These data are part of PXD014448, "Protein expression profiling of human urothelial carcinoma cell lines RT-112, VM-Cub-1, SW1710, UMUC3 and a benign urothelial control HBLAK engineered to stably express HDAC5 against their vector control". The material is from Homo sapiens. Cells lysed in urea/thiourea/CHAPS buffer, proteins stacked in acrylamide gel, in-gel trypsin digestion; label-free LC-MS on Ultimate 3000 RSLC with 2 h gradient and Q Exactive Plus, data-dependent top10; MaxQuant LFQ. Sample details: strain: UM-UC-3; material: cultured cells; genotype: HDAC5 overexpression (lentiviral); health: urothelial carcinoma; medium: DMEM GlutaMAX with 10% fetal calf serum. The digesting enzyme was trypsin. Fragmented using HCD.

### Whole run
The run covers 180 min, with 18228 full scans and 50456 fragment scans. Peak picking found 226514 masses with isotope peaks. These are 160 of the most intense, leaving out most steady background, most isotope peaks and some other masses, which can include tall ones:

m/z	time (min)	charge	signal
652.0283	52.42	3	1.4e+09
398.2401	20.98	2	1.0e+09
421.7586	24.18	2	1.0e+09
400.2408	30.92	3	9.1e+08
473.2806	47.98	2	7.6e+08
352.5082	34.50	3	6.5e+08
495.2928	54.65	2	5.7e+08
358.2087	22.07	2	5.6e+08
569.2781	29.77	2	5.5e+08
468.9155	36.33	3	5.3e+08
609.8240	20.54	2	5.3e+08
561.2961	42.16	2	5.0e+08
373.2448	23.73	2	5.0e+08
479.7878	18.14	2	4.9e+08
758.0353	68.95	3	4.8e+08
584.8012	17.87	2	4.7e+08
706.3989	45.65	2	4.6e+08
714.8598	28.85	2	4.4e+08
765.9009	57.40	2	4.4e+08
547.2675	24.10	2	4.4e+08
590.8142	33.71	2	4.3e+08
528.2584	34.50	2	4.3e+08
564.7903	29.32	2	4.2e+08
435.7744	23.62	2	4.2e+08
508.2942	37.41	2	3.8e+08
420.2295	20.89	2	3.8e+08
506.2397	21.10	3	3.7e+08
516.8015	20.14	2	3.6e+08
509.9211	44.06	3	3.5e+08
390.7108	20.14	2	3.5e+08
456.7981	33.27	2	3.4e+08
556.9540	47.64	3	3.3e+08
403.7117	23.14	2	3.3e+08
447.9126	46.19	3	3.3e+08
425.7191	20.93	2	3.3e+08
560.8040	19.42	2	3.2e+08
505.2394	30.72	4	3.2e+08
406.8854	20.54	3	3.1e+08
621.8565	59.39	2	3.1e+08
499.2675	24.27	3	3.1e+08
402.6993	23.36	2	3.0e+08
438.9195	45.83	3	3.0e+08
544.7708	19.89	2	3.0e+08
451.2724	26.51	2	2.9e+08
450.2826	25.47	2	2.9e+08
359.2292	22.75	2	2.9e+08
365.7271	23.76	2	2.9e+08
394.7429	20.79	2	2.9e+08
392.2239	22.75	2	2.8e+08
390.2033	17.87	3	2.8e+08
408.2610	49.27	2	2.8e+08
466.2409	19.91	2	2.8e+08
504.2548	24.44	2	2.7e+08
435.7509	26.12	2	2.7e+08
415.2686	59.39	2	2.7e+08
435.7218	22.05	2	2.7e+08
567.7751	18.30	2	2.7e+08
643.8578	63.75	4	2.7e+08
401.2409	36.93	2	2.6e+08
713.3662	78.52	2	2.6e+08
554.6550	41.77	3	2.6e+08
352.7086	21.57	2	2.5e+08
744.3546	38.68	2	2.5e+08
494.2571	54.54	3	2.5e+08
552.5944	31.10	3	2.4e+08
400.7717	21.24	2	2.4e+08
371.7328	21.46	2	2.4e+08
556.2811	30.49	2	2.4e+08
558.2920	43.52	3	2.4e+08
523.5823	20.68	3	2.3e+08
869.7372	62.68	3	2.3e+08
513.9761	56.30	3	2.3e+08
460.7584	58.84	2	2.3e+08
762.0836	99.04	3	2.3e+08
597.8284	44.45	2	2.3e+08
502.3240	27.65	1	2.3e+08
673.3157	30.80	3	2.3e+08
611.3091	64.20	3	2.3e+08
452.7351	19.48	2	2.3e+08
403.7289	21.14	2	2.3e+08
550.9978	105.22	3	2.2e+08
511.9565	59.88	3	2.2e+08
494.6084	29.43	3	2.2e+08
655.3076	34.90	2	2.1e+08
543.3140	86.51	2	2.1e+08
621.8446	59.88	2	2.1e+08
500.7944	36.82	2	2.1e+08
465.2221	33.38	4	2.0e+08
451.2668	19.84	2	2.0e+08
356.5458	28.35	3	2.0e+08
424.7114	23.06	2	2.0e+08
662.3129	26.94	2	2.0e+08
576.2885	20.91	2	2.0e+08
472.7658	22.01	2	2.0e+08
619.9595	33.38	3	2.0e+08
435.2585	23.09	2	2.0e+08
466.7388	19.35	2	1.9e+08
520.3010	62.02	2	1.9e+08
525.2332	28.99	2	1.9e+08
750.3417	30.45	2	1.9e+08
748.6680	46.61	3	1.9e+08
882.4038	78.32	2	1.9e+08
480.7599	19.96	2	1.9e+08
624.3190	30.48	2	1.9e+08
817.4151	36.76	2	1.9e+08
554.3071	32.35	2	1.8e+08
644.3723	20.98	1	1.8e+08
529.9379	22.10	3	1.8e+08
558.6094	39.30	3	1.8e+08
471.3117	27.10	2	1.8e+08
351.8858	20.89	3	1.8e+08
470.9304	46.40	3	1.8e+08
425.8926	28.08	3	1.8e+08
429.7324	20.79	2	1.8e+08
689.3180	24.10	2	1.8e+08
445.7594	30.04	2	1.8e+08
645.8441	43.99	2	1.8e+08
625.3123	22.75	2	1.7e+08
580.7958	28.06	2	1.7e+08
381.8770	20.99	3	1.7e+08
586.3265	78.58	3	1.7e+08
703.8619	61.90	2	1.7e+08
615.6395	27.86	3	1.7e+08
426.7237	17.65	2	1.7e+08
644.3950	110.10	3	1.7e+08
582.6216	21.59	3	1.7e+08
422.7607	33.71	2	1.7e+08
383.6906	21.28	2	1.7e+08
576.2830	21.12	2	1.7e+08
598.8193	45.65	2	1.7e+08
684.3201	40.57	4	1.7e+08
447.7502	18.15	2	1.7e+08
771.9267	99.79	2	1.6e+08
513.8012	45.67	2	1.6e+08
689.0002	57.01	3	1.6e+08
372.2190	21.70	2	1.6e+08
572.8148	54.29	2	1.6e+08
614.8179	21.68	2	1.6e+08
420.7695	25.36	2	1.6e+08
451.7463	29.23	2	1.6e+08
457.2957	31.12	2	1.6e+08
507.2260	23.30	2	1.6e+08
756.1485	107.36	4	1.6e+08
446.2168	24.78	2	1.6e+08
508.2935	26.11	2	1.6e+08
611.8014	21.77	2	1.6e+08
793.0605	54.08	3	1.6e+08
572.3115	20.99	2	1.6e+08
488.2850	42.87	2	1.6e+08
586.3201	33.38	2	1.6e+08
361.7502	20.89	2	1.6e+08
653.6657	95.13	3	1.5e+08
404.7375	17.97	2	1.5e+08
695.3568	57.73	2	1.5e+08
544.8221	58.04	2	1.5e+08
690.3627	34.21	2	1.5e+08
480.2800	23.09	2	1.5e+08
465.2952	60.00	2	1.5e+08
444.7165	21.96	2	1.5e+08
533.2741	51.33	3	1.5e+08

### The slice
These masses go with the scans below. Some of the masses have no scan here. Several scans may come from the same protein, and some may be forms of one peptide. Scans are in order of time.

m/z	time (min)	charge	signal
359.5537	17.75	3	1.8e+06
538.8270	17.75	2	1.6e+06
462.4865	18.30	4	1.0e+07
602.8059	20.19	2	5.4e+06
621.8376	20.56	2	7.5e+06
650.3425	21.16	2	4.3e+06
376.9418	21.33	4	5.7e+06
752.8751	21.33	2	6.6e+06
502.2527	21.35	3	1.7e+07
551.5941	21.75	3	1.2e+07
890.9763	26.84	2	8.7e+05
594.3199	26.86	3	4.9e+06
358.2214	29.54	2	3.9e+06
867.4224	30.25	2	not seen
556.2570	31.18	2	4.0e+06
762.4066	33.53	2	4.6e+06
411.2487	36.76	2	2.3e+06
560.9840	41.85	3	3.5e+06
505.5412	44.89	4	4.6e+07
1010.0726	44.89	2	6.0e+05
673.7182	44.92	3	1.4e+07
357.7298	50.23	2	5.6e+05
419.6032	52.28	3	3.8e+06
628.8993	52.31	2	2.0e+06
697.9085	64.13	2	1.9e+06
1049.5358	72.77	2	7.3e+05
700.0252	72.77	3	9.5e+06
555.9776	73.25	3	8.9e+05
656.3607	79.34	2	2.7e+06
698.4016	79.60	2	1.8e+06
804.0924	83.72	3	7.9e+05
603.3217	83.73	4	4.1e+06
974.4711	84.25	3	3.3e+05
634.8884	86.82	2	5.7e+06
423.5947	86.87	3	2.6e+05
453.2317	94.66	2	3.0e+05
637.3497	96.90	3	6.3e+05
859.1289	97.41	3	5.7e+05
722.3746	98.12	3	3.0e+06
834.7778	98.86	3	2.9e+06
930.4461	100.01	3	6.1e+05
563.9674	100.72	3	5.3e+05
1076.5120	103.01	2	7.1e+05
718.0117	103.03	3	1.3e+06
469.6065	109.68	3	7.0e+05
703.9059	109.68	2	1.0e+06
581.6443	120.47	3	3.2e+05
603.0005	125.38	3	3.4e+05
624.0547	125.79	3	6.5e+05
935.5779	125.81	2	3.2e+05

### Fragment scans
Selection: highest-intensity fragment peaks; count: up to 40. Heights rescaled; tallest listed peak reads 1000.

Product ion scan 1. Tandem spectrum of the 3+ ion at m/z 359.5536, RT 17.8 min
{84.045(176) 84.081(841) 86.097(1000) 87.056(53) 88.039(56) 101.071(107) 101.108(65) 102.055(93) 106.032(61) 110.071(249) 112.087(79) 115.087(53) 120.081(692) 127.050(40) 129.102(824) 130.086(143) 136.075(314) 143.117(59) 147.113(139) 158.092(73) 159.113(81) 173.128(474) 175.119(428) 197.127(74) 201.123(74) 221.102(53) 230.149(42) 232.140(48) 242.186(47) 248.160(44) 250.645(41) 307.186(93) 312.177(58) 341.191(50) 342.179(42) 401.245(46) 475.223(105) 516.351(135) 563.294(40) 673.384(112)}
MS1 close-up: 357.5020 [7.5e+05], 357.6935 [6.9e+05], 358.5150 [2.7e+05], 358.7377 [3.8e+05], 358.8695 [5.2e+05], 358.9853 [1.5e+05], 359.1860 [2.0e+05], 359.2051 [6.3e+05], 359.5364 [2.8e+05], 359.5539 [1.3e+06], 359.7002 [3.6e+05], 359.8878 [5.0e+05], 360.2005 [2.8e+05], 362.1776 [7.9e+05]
Top hit: FKKPQSLTK
Match confidence: 0.99
Fragment matches: 84.045 [immonium Q-17], 84.081 [immonium K-17], 86.097 [immonium L/I], 101.071 [immonium Q], 101.108 [immonium K], 120.081 [immonium F], 129.102 [y1-18], 130.086 [y1-17], 147.113 [y1], 230.149 [y2-18], 248.160 [y2], 401.245 [y7^2], 673.384 [y6]

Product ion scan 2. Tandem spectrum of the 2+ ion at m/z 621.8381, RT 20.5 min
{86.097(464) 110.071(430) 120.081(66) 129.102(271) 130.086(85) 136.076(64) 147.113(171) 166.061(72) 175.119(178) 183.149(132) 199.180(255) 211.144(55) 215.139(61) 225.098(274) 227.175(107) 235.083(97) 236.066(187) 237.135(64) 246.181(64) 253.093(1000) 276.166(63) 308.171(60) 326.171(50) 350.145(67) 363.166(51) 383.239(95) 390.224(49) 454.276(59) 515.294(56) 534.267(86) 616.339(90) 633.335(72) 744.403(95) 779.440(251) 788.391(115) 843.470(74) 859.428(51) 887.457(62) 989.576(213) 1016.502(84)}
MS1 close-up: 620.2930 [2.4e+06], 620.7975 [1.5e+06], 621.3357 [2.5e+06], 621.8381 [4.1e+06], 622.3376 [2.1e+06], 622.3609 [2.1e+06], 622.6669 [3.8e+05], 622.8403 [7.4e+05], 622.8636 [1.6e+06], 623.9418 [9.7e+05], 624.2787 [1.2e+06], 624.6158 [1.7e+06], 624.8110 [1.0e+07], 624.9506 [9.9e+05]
Top hit: IIEVGDTPKDR
Match confidence: 0.95
Fragment matches: 86.097 [immonium L/I], 175.119 [y1], 199.180 [a2], 227.175 [b2], 515.294 [y4], 616.339 [y5], 788.391 [y7], 887.457 [y8], 1016.502 [y9]
Further peaks fit a co-eluting peptide: DHPLPEVAHVK, charge 2, m/z 621.34; its peaks: 147.113 [y1], 246.181 [y2], 253.093 [b2], 350.145 [b3], 383.239 [y3], 454.276 [y4], 779.440 [y7], 859.428 [b8], 989.576 [y9]

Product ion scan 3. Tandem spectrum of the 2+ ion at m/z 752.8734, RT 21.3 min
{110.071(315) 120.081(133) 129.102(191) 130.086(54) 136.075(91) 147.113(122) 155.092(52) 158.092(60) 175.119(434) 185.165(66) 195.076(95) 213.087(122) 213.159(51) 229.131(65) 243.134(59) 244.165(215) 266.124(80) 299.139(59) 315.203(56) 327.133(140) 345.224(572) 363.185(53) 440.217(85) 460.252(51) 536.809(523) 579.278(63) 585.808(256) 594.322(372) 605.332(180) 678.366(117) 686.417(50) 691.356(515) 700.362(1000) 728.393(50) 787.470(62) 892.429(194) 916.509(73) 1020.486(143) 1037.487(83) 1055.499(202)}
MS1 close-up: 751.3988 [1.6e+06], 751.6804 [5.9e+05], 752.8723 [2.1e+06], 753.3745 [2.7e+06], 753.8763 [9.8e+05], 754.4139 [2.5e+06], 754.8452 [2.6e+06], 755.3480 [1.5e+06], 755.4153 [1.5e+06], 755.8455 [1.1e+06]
Top hit: LSFHQGC[Carbamidomethyl]TIASQR
Match confidence: 0.90
Fragment matches: 110.071 [immonium H], 120.081 [immonium F], 158.092 [y1-17], 175.119 [y1], 579.278 [y10^2], 892.429 [y8], 1020.486 [y9]

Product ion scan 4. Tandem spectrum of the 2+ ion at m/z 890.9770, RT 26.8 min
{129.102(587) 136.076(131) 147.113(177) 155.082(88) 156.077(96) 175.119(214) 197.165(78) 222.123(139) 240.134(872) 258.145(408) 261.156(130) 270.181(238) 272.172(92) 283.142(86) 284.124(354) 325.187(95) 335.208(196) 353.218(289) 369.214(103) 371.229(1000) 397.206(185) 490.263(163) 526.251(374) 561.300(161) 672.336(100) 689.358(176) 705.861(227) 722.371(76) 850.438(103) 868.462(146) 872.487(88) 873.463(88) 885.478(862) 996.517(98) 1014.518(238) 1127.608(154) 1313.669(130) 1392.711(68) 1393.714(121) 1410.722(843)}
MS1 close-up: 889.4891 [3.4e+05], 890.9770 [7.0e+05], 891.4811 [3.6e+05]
Top hit: EKLPGELEPVQATQNK
Match confidence: 0.99
Fragment matches: 129.102 [y1-18], 147.113 [y1], 155.082 [int(PG)], 240.134 [b2-18], 258.145 [b2], 261.156 [y2], 284.124 [int(PGE)], 325.187 [int(PVQ)], 353.218 [b3-18], 371.229 [b3], 397.206 [int(LPGE)], 490.263 [y4], 526.251 [int(PGELE)], 561.300 [y5], 672.336 [y6-17], 689.358 [y6], 705.861 [y13^2], 885.478 [y8], 996.517 [y9-18], 1014.518 [y9], 1127.608 [y10], 1313.669 [y12], 1410.722 [y13]

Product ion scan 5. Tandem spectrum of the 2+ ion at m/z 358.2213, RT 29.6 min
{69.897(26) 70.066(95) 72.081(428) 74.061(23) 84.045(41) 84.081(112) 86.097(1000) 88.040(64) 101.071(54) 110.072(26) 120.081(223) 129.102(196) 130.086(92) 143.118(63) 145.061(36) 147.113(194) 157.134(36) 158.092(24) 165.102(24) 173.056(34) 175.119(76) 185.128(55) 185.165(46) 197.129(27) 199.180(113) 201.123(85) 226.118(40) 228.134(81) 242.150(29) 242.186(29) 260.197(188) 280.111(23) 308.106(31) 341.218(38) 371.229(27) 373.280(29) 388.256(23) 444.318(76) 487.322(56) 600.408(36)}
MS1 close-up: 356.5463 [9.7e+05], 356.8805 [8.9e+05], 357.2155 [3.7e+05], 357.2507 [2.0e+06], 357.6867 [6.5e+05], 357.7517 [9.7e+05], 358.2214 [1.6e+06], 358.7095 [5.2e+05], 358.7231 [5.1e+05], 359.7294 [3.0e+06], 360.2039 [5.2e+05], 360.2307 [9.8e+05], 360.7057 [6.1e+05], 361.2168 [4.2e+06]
Top hit: DGVALLK
Match confidence: 0.99
Fragment matches: 72.081 [immonium V], 84.081 [immonium K-17], 86.097 [immonium L/I], 88.040 [a1], 129.102 [y1-18], 130.086 [y1-17], 145.061 [a2], 147.113 [y1], 157.134 [int(AL-28)], 173.056 [b2], 185.128 [int(AL)], 228.134 [int(GVA)], 242.186 [y2-18], 260.197 [y2], 341.218 [int(GVAL)], 373.280 [y3], 444.318 [y4], 600.408 [y6]

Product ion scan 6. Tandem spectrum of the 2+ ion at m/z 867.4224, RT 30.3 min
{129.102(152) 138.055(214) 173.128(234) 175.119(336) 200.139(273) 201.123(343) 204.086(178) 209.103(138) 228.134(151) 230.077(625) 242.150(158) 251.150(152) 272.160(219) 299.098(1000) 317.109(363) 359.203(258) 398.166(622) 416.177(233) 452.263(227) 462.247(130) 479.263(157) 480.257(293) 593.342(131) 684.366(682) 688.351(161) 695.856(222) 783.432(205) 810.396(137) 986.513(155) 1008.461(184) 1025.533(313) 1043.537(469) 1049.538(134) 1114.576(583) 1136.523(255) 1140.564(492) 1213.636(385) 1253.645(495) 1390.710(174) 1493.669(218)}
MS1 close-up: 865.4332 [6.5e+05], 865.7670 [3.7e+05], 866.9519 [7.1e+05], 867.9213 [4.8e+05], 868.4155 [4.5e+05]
Top hit: NDSVVAGGGAIEM[Carbamidomethyl]ELSK
Match confidence: 0.30
Fragment matches: 129.102 [y1-18], 228.134 [int(VAG)], 230.077 [b2], 242.150 [int(GAI)], 299.098 [b3-18], 317.109 [b3], 398.166 [b4-18], 416.177 [b4], 810.396 [y16^2]

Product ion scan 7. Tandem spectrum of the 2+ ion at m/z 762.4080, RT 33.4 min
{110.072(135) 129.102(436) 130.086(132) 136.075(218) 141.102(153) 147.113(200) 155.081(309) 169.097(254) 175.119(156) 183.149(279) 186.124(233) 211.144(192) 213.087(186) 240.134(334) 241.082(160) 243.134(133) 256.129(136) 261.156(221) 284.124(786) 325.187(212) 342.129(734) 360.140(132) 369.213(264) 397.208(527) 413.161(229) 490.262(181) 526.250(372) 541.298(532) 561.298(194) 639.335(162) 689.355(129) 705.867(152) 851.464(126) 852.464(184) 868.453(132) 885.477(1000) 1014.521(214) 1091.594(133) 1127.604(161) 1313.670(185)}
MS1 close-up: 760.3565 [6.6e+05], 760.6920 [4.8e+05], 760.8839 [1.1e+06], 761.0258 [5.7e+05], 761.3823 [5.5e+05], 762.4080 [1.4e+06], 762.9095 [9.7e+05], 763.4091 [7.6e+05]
Relative to scan 4, the neutral mass is about 257.14 Da lighter. The peaks in common include that scan's y4, y5, y6, y8, y9, y10, y12 and y13^2.
Top hit: LPGELEPVQATQNK
Match confidence: 0.99
Fragment matches: 129.102 [y1-18], 130.086 [y1-17], 147.113 [y1], 183.149 [a2], 211.144 [b2], 261.156 [y2], 284.124 [int(PGE)], 325.187 [int(PVQ)], 369.213 [a4], 397.208 [b4], 490.262 [y4], 526.250 [int(PGELE)], 561.298 [y5], 639.335 [b6], 689.355 [y6], 705.867 [y13^2], 868.453 [y8-17], 885.477 [y8], 1014.521 [y9], 1127.604 [y10], 1313.670 [y12]

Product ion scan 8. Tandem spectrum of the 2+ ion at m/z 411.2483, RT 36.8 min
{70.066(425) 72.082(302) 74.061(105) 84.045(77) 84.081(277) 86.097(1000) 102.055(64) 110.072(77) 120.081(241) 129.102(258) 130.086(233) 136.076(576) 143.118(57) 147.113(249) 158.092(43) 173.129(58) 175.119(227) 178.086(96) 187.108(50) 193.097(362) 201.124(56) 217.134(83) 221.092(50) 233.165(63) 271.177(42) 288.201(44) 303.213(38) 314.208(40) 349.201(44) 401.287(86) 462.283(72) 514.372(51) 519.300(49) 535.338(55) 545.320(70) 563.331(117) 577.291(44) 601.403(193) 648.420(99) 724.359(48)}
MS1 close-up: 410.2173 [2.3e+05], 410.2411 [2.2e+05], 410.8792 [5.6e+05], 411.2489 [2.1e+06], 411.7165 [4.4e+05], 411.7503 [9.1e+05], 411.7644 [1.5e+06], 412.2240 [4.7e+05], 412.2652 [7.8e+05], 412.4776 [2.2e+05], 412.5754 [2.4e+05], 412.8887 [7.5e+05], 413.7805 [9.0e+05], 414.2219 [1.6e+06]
Top hit: GYSLLIR
Match confidence: 0.99
Fragment matches: 86.097 [immonium L/I], 136.076 [immonium Y], 158.092 [y1-17], 173.129 [int(SL-28)], 175.119 [y1], 193.097 [a2], 201.124 [int(SL)], 221.092 [b2], 271.177 [y2-17], 288.201 [y2], 314.208 [int(SLL)], 401.287 [y3], 514.372 [y4], 601.403 [y5]

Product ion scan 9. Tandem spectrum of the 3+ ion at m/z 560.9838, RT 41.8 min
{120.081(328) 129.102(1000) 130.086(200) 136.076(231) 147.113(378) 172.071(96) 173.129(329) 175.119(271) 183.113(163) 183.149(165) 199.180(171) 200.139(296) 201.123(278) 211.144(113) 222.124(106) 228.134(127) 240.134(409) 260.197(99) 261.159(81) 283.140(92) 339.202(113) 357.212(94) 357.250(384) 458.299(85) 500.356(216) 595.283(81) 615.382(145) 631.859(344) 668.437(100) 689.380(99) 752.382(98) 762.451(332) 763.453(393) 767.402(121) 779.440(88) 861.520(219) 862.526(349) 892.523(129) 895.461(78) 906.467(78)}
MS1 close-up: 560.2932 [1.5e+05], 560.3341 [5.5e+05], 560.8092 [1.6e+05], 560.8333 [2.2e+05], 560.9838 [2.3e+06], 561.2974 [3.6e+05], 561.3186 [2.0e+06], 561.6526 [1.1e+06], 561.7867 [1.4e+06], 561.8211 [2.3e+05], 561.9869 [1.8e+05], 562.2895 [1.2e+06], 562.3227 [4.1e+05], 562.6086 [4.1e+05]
Top hit: [Carbamidomethyl]-ISLPGQMAGTPITPLK
Match confidence: 0.15
Close rivals: ISLPGQM[Carbamidomethyl]AGTPITPLK - 0.10
Fragment matches, assuming the first: 129.102 [y1-18], 130.086 [y1-17], 147.113 [y1], 240.134 [b2-18], 260.197 [y2], 357.250 [y3], 458.299 [y4], 668.437 [y6]

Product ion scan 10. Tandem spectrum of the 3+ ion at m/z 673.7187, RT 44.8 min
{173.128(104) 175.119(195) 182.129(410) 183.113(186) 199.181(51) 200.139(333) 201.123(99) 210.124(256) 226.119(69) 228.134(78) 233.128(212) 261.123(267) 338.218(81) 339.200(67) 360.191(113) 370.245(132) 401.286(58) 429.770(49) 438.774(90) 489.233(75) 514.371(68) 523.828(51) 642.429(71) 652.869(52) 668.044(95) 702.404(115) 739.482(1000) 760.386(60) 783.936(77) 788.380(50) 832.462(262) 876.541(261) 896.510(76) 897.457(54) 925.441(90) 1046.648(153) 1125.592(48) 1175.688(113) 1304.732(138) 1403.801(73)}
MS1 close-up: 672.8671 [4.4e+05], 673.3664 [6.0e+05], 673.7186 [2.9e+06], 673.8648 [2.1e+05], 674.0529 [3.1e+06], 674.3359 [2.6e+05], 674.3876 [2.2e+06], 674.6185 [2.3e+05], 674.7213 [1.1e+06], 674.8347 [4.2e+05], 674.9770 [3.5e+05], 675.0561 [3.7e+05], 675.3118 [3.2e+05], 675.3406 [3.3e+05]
Top hit: QVKPYVEEGLHPQIIIR
Match confidence: 0.99
Fragment matches: 175.119 [y1], 200.139 [a2], 210.124 [b2-18], 226.119 [int(PQ)], 228.134 [b2], 233.128 [int(PY-28)], 261.123 [int(PY)], 338.218 [b3-18], 339.200 [b3-17], 360.191 [int(PYV)], 370.245 [y6^2], 401.286 [y3], 438.774 [y7^2], 489.233 [int(PYVE)], 514.371 [y4], 523.828 [y9^2], 642.429 [y5], 652.869 [y11^2], 668.044 [p-17^3], 702.404 [y12^2], 739.482 [y6], 783.936 [y13^2], 832.462 [y14^2], 876.541 [y7], 896.510 [y15^2], 1046.648 [y9], 1125.592 [b10-18], 1175.688 [y10], 1304.732 [y11], 1403.801 [y12]

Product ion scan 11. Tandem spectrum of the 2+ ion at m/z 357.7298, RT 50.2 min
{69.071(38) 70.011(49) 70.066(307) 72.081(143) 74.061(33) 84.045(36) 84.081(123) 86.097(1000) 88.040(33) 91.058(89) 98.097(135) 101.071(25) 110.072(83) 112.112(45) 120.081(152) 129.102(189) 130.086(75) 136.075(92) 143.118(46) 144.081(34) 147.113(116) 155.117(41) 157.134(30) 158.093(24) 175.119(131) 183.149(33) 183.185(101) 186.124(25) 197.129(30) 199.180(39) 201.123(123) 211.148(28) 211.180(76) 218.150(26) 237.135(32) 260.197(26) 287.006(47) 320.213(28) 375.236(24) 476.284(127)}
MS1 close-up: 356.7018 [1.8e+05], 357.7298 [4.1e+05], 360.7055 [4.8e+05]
Top hit: KGPTALK
Match confidence: 0.85
Fragment matches: 70.066 [immonium P], 74.061 [immonium T], 84.081 [immonium K-17], 86.097 [immonium L/I], 129.102 [y1-18], 130.086 [y1-17], 147.113 [y1], 186.124 [b2], 260.197 [y2]

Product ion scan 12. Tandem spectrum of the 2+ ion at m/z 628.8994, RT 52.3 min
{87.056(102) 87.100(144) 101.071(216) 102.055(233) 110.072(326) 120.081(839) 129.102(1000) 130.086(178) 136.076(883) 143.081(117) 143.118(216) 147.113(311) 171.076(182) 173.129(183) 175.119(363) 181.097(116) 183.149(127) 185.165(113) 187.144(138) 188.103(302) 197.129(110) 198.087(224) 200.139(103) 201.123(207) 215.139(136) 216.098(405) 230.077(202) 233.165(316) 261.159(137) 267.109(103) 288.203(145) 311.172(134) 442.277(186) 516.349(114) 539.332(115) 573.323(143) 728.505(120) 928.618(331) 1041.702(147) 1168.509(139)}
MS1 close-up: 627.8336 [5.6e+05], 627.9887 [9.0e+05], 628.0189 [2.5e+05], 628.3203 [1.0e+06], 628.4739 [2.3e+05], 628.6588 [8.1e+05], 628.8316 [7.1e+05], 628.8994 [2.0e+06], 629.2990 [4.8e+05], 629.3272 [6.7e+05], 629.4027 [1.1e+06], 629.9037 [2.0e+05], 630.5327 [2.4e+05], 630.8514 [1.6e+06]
Top hit: NTISLLVAGLKK
Match confidence: 0.90
Fragment matches: 87.056 [a1], 129.102 [y1-18], 130.086 [y1-17], 147.113 [y1], 188.103 [a2], 198.087 [b2-18], 216.098 [b2], 311.172 [b3-18], 516.349 [y5], 728.505 [y7], 928.618 [y9], 1041.702 [y10]

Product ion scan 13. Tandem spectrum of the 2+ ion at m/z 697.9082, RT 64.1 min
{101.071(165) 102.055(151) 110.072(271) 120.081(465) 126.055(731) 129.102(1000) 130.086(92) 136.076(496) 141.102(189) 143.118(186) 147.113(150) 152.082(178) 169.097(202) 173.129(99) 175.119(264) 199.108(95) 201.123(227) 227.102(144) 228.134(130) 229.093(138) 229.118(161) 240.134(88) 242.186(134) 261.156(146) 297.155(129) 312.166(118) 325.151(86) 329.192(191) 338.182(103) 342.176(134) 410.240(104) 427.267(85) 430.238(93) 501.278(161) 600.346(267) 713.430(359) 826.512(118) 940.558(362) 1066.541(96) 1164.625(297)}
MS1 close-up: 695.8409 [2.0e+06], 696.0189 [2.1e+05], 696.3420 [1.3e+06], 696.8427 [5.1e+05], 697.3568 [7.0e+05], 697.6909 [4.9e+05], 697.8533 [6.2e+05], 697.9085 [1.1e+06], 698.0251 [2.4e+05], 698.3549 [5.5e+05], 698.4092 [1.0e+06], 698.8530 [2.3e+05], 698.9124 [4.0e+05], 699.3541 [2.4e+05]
Top hit: LGNGINIIVATPGR
Match confidence: 0.99
Fragment matches: 143.118 [a2], 175.119 [y1], 229.093 [int(GNG)], 312.166 [y3-17], 325.151 [b4-17], 329.192 [y3], 342.176 [b4], 430.238 [y4], 501.278 [y5], 600.346 [y6], 713.430 [y7], 826.512 [y8], 940.558 [y9]

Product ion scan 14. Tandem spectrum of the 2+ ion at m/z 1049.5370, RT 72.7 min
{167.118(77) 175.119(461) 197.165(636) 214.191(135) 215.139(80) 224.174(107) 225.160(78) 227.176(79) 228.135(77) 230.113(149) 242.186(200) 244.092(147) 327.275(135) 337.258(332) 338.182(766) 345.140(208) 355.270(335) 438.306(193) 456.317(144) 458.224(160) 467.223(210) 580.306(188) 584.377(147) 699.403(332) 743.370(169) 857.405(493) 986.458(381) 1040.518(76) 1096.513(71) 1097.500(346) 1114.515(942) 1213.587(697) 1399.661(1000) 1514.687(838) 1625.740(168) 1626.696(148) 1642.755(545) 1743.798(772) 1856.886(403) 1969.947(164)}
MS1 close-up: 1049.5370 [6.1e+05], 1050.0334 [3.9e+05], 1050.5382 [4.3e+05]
Top hit: KLLTQDWVQENYLEYR
Match confidence: 0.99
Fragment matches: 175.119 [y1], 214.191 [a2], 215.139 [int(LT)], 224.174 [b2-18], 225.160 [b2-17], 227.176 [int(LL)], 228.135 [int(VQ)], 230.113 [int(TQ)], 242.186 [b2], 244.092 [int(QD)], 327.275 [a3], 337.258 [b3-18], 338.182 [y2], 345.140 [int(TQD)], 355.270 [b3], 438.306 [b4-18], 456.317 [b4], 458.224 [int(LTQD)], 467.223 [y3], 580.306 [y4], 584.377 [b5], 699.403 [b6], 743.370 [y5], 857.405 [y6], 986.458 [y7], 1040.518 [p-18^2], 1096.513 [y8-18], 1097.500 [y8-17], 1114.515 [y8], 1213.587 [y9], 1399.661 [y10], 1514.687 [y11], 1642.755 [y12], 1743.798 [y13], 1856.886 [y14], 1969.947 [y15]

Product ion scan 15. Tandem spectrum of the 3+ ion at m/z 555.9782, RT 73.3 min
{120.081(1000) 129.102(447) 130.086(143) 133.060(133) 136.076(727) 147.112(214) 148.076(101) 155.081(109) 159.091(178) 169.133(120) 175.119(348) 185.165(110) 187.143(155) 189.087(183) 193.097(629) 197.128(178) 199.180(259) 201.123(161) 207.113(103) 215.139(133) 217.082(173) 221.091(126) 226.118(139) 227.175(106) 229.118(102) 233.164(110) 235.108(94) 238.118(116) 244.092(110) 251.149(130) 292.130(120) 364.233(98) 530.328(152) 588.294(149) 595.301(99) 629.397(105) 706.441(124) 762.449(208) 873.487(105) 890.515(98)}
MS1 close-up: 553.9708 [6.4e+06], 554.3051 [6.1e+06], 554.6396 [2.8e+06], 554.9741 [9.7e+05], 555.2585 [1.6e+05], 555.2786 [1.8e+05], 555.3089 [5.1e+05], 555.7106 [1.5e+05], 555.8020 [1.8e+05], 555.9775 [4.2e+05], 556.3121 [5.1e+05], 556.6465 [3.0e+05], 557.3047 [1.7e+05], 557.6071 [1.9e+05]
Top hit: SELLHIESQVELLR
Match confidence: 0.90
Fragment matches: 175.119 [y1], 189.087 [a2], 217.082 [b2], 530.328 [y4], 629.397 [y5]

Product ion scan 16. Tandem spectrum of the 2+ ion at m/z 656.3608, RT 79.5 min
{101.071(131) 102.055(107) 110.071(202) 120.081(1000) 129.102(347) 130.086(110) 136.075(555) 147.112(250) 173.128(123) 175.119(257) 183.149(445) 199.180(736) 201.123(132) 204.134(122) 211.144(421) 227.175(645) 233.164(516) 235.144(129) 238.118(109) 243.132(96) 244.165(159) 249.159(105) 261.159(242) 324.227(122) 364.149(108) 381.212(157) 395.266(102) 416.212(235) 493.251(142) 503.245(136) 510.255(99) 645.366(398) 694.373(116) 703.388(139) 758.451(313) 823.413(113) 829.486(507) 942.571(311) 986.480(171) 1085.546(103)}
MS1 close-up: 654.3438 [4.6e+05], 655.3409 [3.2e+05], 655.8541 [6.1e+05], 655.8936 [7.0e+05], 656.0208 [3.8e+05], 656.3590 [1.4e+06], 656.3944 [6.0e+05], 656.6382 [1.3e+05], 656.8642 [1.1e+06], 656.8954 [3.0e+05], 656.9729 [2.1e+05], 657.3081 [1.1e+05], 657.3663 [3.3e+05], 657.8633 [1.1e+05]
Top hit: LLVYEALEYAK
Match confidence: 0.99
Fragment matches: 102.055 [immonium E], 129.102 [y1-18], 130.086 [y1-17], 136.075 [immonium Y], 147.112 [y1], 199.180 [a2], 201.123 [y2-17], 227.175 [b2], 364.149 [int(YEA)], 381.212 [y3], 510.255 [y4], 694.373 [y6], 823.413 [y7], 986.480 [y8], 1085.546 [y9]

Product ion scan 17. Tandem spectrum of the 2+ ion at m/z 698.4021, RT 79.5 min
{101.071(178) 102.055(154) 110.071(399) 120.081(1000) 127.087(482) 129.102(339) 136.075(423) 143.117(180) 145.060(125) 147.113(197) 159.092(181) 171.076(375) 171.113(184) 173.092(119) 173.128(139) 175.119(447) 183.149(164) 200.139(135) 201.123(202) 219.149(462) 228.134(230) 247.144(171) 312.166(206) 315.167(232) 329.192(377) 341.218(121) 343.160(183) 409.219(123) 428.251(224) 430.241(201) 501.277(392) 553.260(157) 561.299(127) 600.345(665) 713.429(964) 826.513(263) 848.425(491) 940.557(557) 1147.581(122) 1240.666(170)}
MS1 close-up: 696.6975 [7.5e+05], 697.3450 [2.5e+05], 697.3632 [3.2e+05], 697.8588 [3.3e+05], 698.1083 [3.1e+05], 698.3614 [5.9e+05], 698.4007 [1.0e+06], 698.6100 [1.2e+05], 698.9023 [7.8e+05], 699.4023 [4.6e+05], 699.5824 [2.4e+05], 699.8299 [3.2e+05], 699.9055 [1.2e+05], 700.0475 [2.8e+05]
Relative to scan 13, the neutral mass is about 0.99 Da heavier. The peaks in common include scan 13's y1, y3, y4, y5, y6, y7, y8 and y9. Moved by the same mass: scan 13's b4 to 343.160.
Top hit: LGN[Deamidated]GINIIVATPGR
Match confidence: 0.98
Fragment matches: 143.117 [a2], 171.113 [b2], 173.092 [int(AT)], 175.119 [y1], 200.139 [int(IN-28)], 228.134 [int(IN)], 312.166 [y3-17], 315.167 [a4], 329.192 [y3], 341.218 [int(INI)], 343.160 [b4], 430.241 [y4], 501.277 [y5], 553.260 [b6-17], 600.345 [y6], 713.429 [y7], 826.513 [y8], 940.557 [y9]

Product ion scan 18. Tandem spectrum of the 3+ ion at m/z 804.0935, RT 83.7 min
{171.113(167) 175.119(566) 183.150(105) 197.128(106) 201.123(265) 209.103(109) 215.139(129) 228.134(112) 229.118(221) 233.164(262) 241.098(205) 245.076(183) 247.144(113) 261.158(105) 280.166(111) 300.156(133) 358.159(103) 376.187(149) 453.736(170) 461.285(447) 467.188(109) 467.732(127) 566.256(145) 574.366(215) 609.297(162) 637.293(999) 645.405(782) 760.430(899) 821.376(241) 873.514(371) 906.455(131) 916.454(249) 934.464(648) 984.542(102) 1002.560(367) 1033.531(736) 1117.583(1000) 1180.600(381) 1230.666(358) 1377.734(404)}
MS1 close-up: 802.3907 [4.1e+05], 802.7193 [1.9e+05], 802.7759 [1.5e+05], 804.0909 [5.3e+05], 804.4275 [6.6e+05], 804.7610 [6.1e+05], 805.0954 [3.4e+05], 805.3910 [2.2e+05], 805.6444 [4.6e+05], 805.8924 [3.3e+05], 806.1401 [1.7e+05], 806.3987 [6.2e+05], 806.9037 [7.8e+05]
Top hit: VAEEHAPSIVFIDEIDAIGTKR
Match confidence: 0.99
Fragment matches: 171.113 [b2], 175.119 [y1], 201.123 [int(SI)], 209.103 [int(HA)], 229.118 [int(ID)], 233.164 [int(FI-28)], 245.076 [int(DE)], 247.144 [int(VF)], 261.158 [int(FI)], 300.156 [b3], 358.159 [int(IDE)], 376.187 [int(FID)], 461.285 [y4], 467.188 [int(AEEH)], 467.732 [b9^2], 566.256 [b5], 574.366 [y5], 609.297 [a6], 637.293 [b6], 645.405 [y6], 760.430 [y7], 821.376 [b8], 873.514 [y8], 916.454 [b9-18], 934.464 [b9], 984.542 [y9-18], 1002.560 [y9], 1033.531 [b10], 1117.583 [y10], 1180.600 [b11], 1230.666 [y11], 1377.734 [y12]

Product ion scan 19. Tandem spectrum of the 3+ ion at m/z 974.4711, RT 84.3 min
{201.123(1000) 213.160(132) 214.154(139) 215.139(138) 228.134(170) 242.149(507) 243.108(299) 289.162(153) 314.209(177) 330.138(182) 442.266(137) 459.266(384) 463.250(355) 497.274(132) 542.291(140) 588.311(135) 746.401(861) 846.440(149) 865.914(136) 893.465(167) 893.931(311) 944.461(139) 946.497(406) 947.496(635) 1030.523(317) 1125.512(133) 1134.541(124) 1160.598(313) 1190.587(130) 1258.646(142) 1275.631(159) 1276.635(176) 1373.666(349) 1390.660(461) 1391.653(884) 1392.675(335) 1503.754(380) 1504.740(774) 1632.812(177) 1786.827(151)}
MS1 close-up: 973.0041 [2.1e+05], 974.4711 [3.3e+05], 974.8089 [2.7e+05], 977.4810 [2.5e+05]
Top hit: LSGGQVLSEYTGPTSADLDHFPSVSQTK
Match confidence: 0.90
Fragment matches: 201.123 [b2], 213.160 [int(VL)], 228.134 [int(QV)], 243.108 [int(GGQ)], 330.138 [int(SGGQ)], 463.250 [y4], 542.291 [b6], 746.401 [y7], 893.465 [y8], 893.931 [y17^2], 944.461 [y18^2], 1030.523 [y9], 1125.512 [y21-17^2], 1190.587 [y22^2], 1258.646 [y11], 1373.666 [y12], 1390.660 [b14], 1632.812 [y15], 1786.827 [y17]

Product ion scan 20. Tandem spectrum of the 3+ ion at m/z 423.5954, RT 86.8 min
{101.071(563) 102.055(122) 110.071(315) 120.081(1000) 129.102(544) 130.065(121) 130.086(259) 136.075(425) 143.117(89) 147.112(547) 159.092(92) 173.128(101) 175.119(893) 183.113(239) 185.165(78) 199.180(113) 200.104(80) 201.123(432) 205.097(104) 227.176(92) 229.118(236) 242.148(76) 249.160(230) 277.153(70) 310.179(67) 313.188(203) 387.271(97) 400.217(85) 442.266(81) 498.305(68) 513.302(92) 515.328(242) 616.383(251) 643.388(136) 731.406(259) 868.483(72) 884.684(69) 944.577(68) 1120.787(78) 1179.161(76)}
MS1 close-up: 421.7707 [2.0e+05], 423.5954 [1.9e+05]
Top hit: ISLQAIQQLVR
Match confidence: 0.99
Fragment matches: 101.071 [immonium Q], 173.128 [a2], 175.119 [y1], 183.113 [b2-18], 201.123 [b2], 313.188 [int(LQA)], 387.271 [y3], 400.217 [int(SLQA)], 442.266 [b4], 498.305 [y4-17], 513.302 [b5], 515.328 [y4], 643.388 [y5]

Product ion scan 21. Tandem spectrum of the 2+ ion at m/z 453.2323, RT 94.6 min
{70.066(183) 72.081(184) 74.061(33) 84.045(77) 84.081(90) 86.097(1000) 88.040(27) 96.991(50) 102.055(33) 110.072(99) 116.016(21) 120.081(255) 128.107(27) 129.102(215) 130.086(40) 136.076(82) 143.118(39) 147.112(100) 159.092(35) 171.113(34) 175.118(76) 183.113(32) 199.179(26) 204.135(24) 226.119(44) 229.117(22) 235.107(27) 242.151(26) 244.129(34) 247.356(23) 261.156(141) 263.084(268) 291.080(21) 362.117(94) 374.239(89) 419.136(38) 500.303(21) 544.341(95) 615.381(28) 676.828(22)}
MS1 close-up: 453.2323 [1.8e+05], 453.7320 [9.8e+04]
Top hit: C[Pyro-carbamidomethyl]FAGLLNK
Match confidence: 0.75
Fragment matches: 84.081 [immonium K-17], 86.097 [immonium L/I], 116.016 [a1], 120.081 [immonium F], 129.102 [y1-18], 130.086 [y1-17], 143.118 [int(GL-28)], 147.112 [y1], 171.113 [int(GL)], 242.151 [int(AGL)], 244.129 [y2-17], 261.156 [y2], 263.084 [a2], 291.080 [b2], 362.117 [b3], 374.239 [y3], 419.136 [b4], 544.341 [y5], 615.381 [y6]

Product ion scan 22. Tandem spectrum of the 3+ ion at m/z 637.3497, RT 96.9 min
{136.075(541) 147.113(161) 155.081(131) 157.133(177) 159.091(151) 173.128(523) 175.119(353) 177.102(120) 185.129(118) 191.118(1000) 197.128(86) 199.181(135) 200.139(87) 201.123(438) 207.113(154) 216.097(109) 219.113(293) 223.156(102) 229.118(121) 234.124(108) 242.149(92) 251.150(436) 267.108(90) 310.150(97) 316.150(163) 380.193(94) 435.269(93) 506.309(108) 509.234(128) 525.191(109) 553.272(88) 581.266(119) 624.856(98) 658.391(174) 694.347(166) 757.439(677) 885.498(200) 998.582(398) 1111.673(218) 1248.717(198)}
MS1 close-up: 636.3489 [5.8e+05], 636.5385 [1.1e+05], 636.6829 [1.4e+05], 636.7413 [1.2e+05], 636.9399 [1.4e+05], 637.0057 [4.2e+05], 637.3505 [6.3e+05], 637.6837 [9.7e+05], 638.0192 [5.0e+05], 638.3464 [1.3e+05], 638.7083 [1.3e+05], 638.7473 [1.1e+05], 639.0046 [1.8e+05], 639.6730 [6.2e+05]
Top hit: AFGDVTAHLLQPC[Carbamidomethyl]LVLR
Match confidence: 0.90
Fragment matches: 175.119 [y1], 191.118 [a2], 219.113 [b2], 310.150 [int(TAH)], 316.150 [int(DVT)], 435.269 [int(AHLL)], 757.439 [y6], 885.498 [y7], 998.582 [y8], 1111.673 [y9], 1248.717 [y10]

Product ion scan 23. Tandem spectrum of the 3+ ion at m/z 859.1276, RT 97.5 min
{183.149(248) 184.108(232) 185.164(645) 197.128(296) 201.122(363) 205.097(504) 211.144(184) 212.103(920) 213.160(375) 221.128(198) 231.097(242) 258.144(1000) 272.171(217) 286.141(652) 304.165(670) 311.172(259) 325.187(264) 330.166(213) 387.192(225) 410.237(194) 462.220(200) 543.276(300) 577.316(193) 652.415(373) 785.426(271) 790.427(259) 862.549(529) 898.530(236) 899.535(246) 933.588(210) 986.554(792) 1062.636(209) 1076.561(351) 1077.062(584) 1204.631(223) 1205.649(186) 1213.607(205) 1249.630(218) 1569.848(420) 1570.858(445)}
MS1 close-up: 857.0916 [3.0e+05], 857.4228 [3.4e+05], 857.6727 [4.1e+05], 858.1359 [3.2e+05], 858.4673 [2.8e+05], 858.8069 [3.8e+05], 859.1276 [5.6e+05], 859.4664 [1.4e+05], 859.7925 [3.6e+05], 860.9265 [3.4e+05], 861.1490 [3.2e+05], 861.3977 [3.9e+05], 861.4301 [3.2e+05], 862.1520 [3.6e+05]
Top hit: VLPNPEGEGLPHC[Carbamidomethyl]LEAPLPAVLPR
Match confidence: 0.90
Fragment matches: 185.164 [a2], 213.160 [b2], 272.171 [y2], 325.187 [int(LPN)], 652.415 [y6], 785.426 [y14^2], 862.549 [y8], 933.588 [y9], 1062.636 [y10], 1076.561 [y20^2], 1077.062 [y20^2 isotope], 1569.848 [y14], 1570.858 [y14 isotope]

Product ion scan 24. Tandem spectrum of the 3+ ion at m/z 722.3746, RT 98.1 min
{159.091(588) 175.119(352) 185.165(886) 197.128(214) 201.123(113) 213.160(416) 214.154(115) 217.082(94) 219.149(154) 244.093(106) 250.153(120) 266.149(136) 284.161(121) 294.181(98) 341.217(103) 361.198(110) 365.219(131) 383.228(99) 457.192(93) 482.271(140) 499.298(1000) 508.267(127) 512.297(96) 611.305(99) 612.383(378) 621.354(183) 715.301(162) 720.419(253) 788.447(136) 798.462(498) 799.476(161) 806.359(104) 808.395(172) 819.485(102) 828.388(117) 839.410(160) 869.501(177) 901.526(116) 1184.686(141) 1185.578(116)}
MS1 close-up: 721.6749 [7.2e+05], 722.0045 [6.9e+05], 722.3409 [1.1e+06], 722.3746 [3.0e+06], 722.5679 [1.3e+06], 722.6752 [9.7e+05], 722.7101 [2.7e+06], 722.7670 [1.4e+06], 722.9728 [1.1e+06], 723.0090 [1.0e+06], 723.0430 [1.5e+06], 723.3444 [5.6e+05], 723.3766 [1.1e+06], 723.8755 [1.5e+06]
Top hit: VPSVPETELTDQAWLPAGVR
Match confidence: 0.90
Fragment matches: 159.091 [immonium W], 175.119 [y1], 197.128 [b2], 217.082 [int(TD)], 244.093 [int(DQ)], 250.153 [y5^2], 266.149 [b3-18], 284.161 [b3], 365.219 [b4-18], 383.228 [b4], 457.192 [int(PETE)], 482.271 [y5-17], 499.298 [y5], 611.305 [int(PSVPET)], 612.383 [y6], 798.462 [y7], 839.410 [b8], 869.501 [y8]

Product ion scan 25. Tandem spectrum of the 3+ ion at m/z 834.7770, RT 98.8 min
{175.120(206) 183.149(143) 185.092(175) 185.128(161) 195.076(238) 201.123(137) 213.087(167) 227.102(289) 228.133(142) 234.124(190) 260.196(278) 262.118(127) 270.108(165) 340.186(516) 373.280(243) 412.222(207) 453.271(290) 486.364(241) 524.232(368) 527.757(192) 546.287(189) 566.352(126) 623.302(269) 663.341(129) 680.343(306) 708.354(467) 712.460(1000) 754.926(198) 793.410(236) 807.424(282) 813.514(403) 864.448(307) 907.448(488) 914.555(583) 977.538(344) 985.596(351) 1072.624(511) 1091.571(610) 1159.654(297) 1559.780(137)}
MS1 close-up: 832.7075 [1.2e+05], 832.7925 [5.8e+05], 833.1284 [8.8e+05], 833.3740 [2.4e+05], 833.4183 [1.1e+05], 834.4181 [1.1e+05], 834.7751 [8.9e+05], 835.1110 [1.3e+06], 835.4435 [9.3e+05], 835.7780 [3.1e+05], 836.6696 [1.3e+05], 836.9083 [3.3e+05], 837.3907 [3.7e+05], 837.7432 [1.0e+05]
Top hit: unassigned

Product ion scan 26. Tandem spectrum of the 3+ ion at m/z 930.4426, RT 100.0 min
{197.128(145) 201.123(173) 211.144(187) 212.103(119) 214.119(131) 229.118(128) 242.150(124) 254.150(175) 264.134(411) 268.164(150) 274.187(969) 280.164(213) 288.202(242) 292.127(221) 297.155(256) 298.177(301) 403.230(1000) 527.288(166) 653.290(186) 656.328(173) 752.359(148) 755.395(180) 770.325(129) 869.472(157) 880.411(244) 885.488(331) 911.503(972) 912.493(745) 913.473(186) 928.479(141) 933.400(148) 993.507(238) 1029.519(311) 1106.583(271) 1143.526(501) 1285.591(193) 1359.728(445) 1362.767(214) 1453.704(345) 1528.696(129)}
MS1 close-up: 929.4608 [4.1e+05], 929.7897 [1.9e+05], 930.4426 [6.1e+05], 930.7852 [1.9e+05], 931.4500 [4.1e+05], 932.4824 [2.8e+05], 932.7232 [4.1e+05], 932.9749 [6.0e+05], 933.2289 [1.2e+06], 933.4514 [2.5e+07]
Top hit: QGQSGIISC[Carbamidomethyl]IAFSPAQPLYAC[Carbamidomethyl]GSYGR via the M+1 peak
Match confidence: 0.50
Fragment matches: 770.325 [y7], 933.400 [y8], 1143.526 [y10]

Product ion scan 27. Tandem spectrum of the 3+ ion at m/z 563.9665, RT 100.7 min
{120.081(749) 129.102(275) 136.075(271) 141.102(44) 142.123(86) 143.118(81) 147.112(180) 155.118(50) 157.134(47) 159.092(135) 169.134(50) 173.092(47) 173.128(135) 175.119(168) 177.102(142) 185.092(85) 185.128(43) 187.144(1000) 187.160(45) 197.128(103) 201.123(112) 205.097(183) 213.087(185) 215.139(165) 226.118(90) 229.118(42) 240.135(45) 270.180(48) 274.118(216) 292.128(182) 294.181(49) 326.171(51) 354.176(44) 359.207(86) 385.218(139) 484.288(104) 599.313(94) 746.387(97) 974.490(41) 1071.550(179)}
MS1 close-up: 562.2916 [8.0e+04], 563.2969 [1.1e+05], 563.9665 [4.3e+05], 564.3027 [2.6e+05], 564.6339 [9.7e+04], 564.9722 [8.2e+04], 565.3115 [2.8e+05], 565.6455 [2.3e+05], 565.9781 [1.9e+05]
Top hit: TIFGSIPDIFDVHTK
Match confidence: 0.99
Fragment matches: 120.081 [immonium F], 129.102 [y1-18], 147.112 [y1], 173.128 [int(SI-28)], 177.102 [int(FG-28)], 185.092 [int(PD-28)], 187.144 [a2], 197.128 [b2-18], 201.123 [int(SI)], 205.097 [int(FG)], 213.087 [int(PD)], 215.139 [b2], 229.118 [int(DI)], 274.118 [int(FGS-18)], 292.128 [int(FGS)], 326.171 [int(IPD)], 385.218 [y3], 484.288 [y4], 599.313 [y5], 746.387 [y6], 974.490 [y8], 1071.550 [y9]

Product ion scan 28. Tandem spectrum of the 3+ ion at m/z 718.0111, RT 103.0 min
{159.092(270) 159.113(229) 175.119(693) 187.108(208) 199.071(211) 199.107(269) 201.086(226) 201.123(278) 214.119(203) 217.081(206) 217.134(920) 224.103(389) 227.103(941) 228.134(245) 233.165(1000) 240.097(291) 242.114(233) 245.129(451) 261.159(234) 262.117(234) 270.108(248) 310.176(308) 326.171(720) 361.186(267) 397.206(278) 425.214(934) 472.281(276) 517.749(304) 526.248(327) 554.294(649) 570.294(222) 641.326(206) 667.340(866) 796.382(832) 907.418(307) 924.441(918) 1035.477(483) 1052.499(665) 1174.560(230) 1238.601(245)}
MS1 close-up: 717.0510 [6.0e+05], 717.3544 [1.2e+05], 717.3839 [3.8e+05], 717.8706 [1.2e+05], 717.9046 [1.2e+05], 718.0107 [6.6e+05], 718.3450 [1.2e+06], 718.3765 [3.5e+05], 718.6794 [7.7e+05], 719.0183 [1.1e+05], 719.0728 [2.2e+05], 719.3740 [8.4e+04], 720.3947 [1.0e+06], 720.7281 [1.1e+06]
Top hit: GSPFPEVAESVQQELESYR
Match confidence: 0.90
Fragment matches: 159.113 [int(SV-28)], 175.119 [y1], 187.108 [int(SV)], 199.071 [int(ES-18)], 199.107 [int(PE-28)], 201.086 [int(AE)], 214.119 [a3], 217.081 [int(ES)], 217.134 [int(PF-28)], 224.103 [b3-18], 227.103 [int(PE)], 228.134 [int(VQ)], 242.114 [b3], 245.129 [int(PF)], 326.171 [int(PEV)], 397.206 [int(PEVA)], 425.214 [y3], 517.749 [y8-18^2], 526.248 [int(PEVAE)], 570.294 [int(PFPEV)], 641.326 [int(PFPEVA)], 667.340 [y5], 796.382 [y6], 907.418 [y7-17], 924.441 [y7], 1035.477 [y8-17], 1052.499 [y8], 1238.601 [y10]

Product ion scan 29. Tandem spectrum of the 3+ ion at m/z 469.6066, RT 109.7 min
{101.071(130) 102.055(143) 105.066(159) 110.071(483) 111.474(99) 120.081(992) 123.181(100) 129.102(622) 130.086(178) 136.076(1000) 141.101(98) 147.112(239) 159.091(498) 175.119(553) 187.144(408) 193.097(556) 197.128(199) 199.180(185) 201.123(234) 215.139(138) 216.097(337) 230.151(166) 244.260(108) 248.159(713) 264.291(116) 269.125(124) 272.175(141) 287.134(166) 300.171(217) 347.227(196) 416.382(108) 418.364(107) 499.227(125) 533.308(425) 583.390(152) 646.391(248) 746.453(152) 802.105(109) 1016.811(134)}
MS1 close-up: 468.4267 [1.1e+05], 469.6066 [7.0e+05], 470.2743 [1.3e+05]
Top hit: SQAFTLLLWVTK
Match confidence: 0.99
Fragment matches: 101.071 [immonium Q], 120.081 [immonium F], 129.102 [y1-18], 130.086 [y1-17], 147.112 [y1], 159.091 [immonium W], 216.097 [b2], 230.151 [y2-18], 248.159 [y2], 269.125 [b3-18], 287.134 [b3], 347.227 [y3], 533.308 [y4], 646.391 [y5]

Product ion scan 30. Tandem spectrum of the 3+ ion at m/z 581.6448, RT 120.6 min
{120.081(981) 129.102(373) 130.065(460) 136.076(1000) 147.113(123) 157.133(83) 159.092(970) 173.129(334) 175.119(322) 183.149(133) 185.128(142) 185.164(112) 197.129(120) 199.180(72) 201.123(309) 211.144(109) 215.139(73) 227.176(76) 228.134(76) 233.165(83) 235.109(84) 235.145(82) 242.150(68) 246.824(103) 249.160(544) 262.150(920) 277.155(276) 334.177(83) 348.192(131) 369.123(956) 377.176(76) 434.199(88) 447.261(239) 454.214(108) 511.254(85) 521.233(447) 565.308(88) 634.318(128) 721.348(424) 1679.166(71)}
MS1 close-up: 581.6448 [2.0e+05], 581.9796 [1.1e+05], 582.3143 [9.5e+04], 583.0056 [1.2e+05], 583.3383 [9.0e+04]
Top hit: YLVYAILWSLSGDSR
Match confidence: 0.98
Fragment matches: 136.076 [immonium Y], 157.133 [int(AI-28)], 159.092 [immonium W], 173.129 [int(SL-28)], 175.119 [y1], 185.128 [int(AI)], 199.180 [int(IL-28)], 201.123 [int(SL)], 227.176 [int(IL)], 235.109 [int(YA)], 249.160 [a2], 262.150 [y2], 277.155 [b2], 334.177 [int(VYA)], 348.192 [int(YAI)], 377.176 [y3], 434.199 [y4], 447.261 [int(LVYA)], 454.214 [y8^2], 521.233 [y5], 634.318 [y6], 721.348 [y7]

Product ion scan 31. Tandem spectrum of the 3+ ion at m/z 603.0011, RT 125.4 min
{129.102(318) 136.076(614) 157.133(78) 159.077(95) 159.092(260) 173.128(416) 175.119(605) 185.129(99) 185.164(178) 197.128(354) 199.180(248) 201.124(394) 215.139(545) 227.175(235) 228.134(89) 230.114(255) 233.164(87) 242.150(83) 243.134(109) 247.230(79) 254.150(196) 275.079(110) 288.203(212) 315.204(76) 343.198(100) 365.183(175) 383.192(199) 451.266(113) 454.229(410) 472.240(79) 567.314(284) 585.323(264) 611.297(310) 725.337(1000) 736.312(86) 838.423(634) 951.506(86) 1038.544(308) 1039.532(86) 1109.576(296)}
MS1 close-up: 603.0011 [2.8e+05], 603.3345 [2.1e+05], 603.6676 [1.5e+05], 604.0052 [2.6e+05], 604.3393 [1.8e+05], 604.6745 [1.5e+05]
Top hit: ELTGALIASLINC[Carbamidomethyl]YIR
Match confidence: 0.99
Fragment matches: 136.076 [immonium Y], 157.133 [int(AL-28)], 159.077 [int(TG)], 173.128 [int(SL-28)], 175.119 [y1], 185.129 [int(AL)], 199.180 [int(LI-28)], 201.124 [int(SL)], 215.139 [a2], 227.175 [int(LI)], 228.134 [int(IN)], 230.114 [int(TGA)], 242.150 [int(GAL)], 243.134 [b2], 275.079 [int(NC[Carbamidomethyl])], 288.203 [y2], 343.198 [int(LTGA)], 383.192 [b4-18], 451.266 [y3], 454.229 [b5-18], 472.240 [b5], 567.314 [b6-18], 585.323 [b6], 611.297 [y4], 725.337 [y5], 838.423 [y6], 951.506 [y7], 1038.544 [y8], 1109.576 [y9]

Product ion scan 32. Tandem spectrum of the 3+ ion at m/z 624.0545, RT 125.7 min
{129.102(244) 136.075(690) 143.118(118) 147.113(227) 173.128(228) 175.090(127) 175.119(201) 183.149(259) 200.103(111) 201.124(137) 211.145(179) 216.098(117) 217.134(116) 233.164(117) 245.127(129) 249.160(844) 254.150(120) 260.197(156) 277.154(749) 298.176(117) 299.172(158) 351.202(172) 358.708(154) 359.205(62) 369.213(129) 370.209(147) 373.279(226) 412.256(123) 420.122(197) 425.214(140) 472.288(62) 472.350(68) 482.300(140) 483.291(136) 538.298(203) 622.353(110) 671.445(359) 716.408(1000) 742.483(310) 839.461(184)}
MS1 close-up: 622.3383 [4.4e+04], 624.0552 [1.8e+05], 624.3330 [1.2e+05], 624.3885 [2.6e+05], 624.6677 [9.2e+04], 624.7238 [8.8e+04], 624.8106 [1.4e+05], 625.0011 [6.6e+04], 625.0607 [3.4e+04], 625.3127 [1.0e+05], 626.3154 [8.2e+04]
Top hit: YLLPLSALGTVAGAAVLLK
Match confidence: 0.90
Fragment matches: 129.102 [y1-18], 136.075 [immonium Y], 147.113 [y1], 173.128 [int(LS-28)], 183.149 [int(LP-28)], 200.103 [int(AGA)], 201.124 [int(LS)], 211.145 [int(LP)], 249.160 [a2], 260.197 [y2], 277.154 [b2], 298.176 [int(PLS)], 299.172 [int(VAGA)], 369.213 [int(PLSA)], 373.279 [y3], 472.350 [y4], 482.300 [int(PLSAL)], 671.445 [y7], 742.483 [y8]

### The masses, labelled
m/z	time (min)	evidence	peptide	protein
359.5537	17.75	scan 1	FKKPQSLTK	BCHE
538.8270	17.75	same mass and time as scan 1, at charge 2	FKKPQSLTK	BCHE
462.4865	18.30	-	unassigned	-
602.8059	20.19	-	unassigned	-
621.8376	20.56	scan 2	IIEVGDTPKDR	SEC61A1 (or a close relative)
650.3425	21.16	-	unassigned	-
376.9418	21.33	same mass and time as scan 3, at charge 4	LSFHQGC[Carbamidomethyl]TIASQR	CD70
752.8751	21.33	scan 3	LSFHQGC[Carbamidomethyl]TIASQR	CD70
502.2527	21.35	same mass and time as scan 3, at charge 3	LSFHQGC[Carbamidomethyl]TIASQR	CD70
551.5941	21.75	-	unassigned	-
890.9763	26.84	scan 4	EKLPGELEPVQATQNK	EIF3G
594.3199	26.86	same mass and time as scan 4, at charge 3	EKLPGELEPVQATQNK	EIF3G
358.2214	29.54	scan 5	DGVALLK	NOL6
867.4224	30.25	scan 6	NDSVVAGGGAIEM[Carbamidomethyl]ELSK (only a guess)	CCT7, if the peptide is right
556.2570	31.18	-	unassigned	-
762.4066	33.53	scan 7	LPGELEPVQATQNK	EIF3G
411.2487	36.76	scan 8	GYSLLIR	PRORP
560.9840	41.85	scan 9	[Carbamidomethyl]-ISLPGQMAGTPITPLK (only a guess)	GORASP2, if the peptide is right
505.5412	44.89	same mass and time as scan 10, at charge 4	QVKPYVEEGLHPQIIIR	CCT7
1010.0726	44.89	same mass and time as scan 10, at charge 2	QVKPYVEEGLHPQIIIR	CCT7
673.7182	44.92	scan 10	QVKPYVEEGLHPQIIIR	CCT7
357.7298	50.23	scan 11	KGPTALK	NACA
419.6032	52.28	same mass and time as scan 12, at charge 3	NTISLLVAGLKK	DYNC1H1
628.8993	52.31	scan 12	NTISLLVAGLKK	DYNC1H1
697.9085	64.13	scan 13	LGNGINIIVATPGR	DDX18
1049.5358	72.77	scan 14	KLLTQDWVQENYLEYR	MAGEA4 (or a close relative)
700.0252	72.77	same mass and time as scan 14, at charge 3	KLLTQDWVQENYLEYR	MAGEA4 (or a close relative)
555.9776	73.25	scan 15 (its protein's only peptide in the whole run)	SELLHIESQVELLR	MTRR (rests on one peptide)
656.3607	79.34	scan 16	LLVYEALEYAK	RMDN1
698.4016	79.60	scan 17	LGN[Deamidated]GINIIVATPGR	DDX18
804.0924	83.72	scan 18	VAEEHAPSIVFIDEIDAIGTKR	PSMC1
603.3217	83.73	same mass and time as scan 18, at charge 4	VAEEHAPSIVFIDEIDAIGTKR	PSMC1
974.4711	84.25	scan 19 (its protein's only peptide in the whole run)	LSGGQVLSEYTGPTSADLDHFPSVSQTK	RNF169 (rests on one peptide)
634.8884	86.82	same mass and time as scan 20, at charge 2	ISLQAIQQLVR	NUP155
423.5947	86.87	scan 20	ISLQAIQQLVR	NUP155
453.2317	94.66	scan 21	C[Pyro-carbamidomethyl]FAGLLNK (uncertain)	MMS19, if the peptide is right
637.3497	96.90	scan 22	AFGDVTAHLLQPC[Carbamidomethyl]LVLR	URB2
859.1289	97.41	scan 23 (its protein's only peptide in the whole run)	VLPNPEGEGLPHC[Carbamidomethyl]LEAPLPAVLPR	ALKBH1 (rests on one peptide)
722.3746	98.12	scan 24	VPSVPETELTDQAWLPAGVR	NOL6
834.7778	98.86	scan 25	unassigned	-
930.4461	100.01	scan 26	QGQSGIISC[Carbamidomethyl]IAFSPAQPLYAC[Carbamidomethyl]GSYGR via the M+1 peak (only a guess)	WRAP53, if the peptide is right
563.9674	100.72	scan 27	TIFGSIPDIFDVHTK	ECT2
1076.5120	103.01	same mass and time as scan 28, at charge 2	GSPFPEVAESVQQELESYR	SCFD1
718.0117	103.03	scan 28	GSPFPEVAESVQQELESYR	SCFD1
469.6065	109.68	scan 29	SQAFTLLLWVTK	MMS19
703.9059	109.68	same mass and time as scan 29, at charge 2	SQAFTLLLWVTK	MMS19
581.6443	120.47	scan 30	YLVYAILWSLSGDSR	DYNC1H1
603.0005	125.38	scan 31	ELTGALIASLINC[Carbamidomethyl]YIR	NUP155
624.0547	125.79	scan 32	YLLPLSALGTVAGAAVLLK	RDH13
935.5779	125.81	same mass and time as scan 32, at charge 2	YLLPLSALGTVAGAAVLLK	RDH13

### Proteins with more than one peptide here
- Scans 4 and 7: 2 peptides of Eukaryotic translation initiation factor 3 subunit G (EIF3G, O75821). These scans cover residues 194-209 of its 320 residues.
- Scans 5 and 24: 2 peptides of Nucleolar protein 6 (NOL6, Q9H6R4). These scans cover residues 119-138 and 326-332 of its 1146 residues.
- Scans 12 and 30: 2 peptides of Cytoplasmic dynein 1 heavy chain 1 (DYNC1H1, Q14204). These scans cover residues 799-810 and 2493-2507 of its 4646 residues.
- Scans 20 and 31: 2 peptides of Nuclear pore complex protein Nup155 (NUP155, O75694). These scans cover residues 776-786 and 832-847 of its 1391 residues.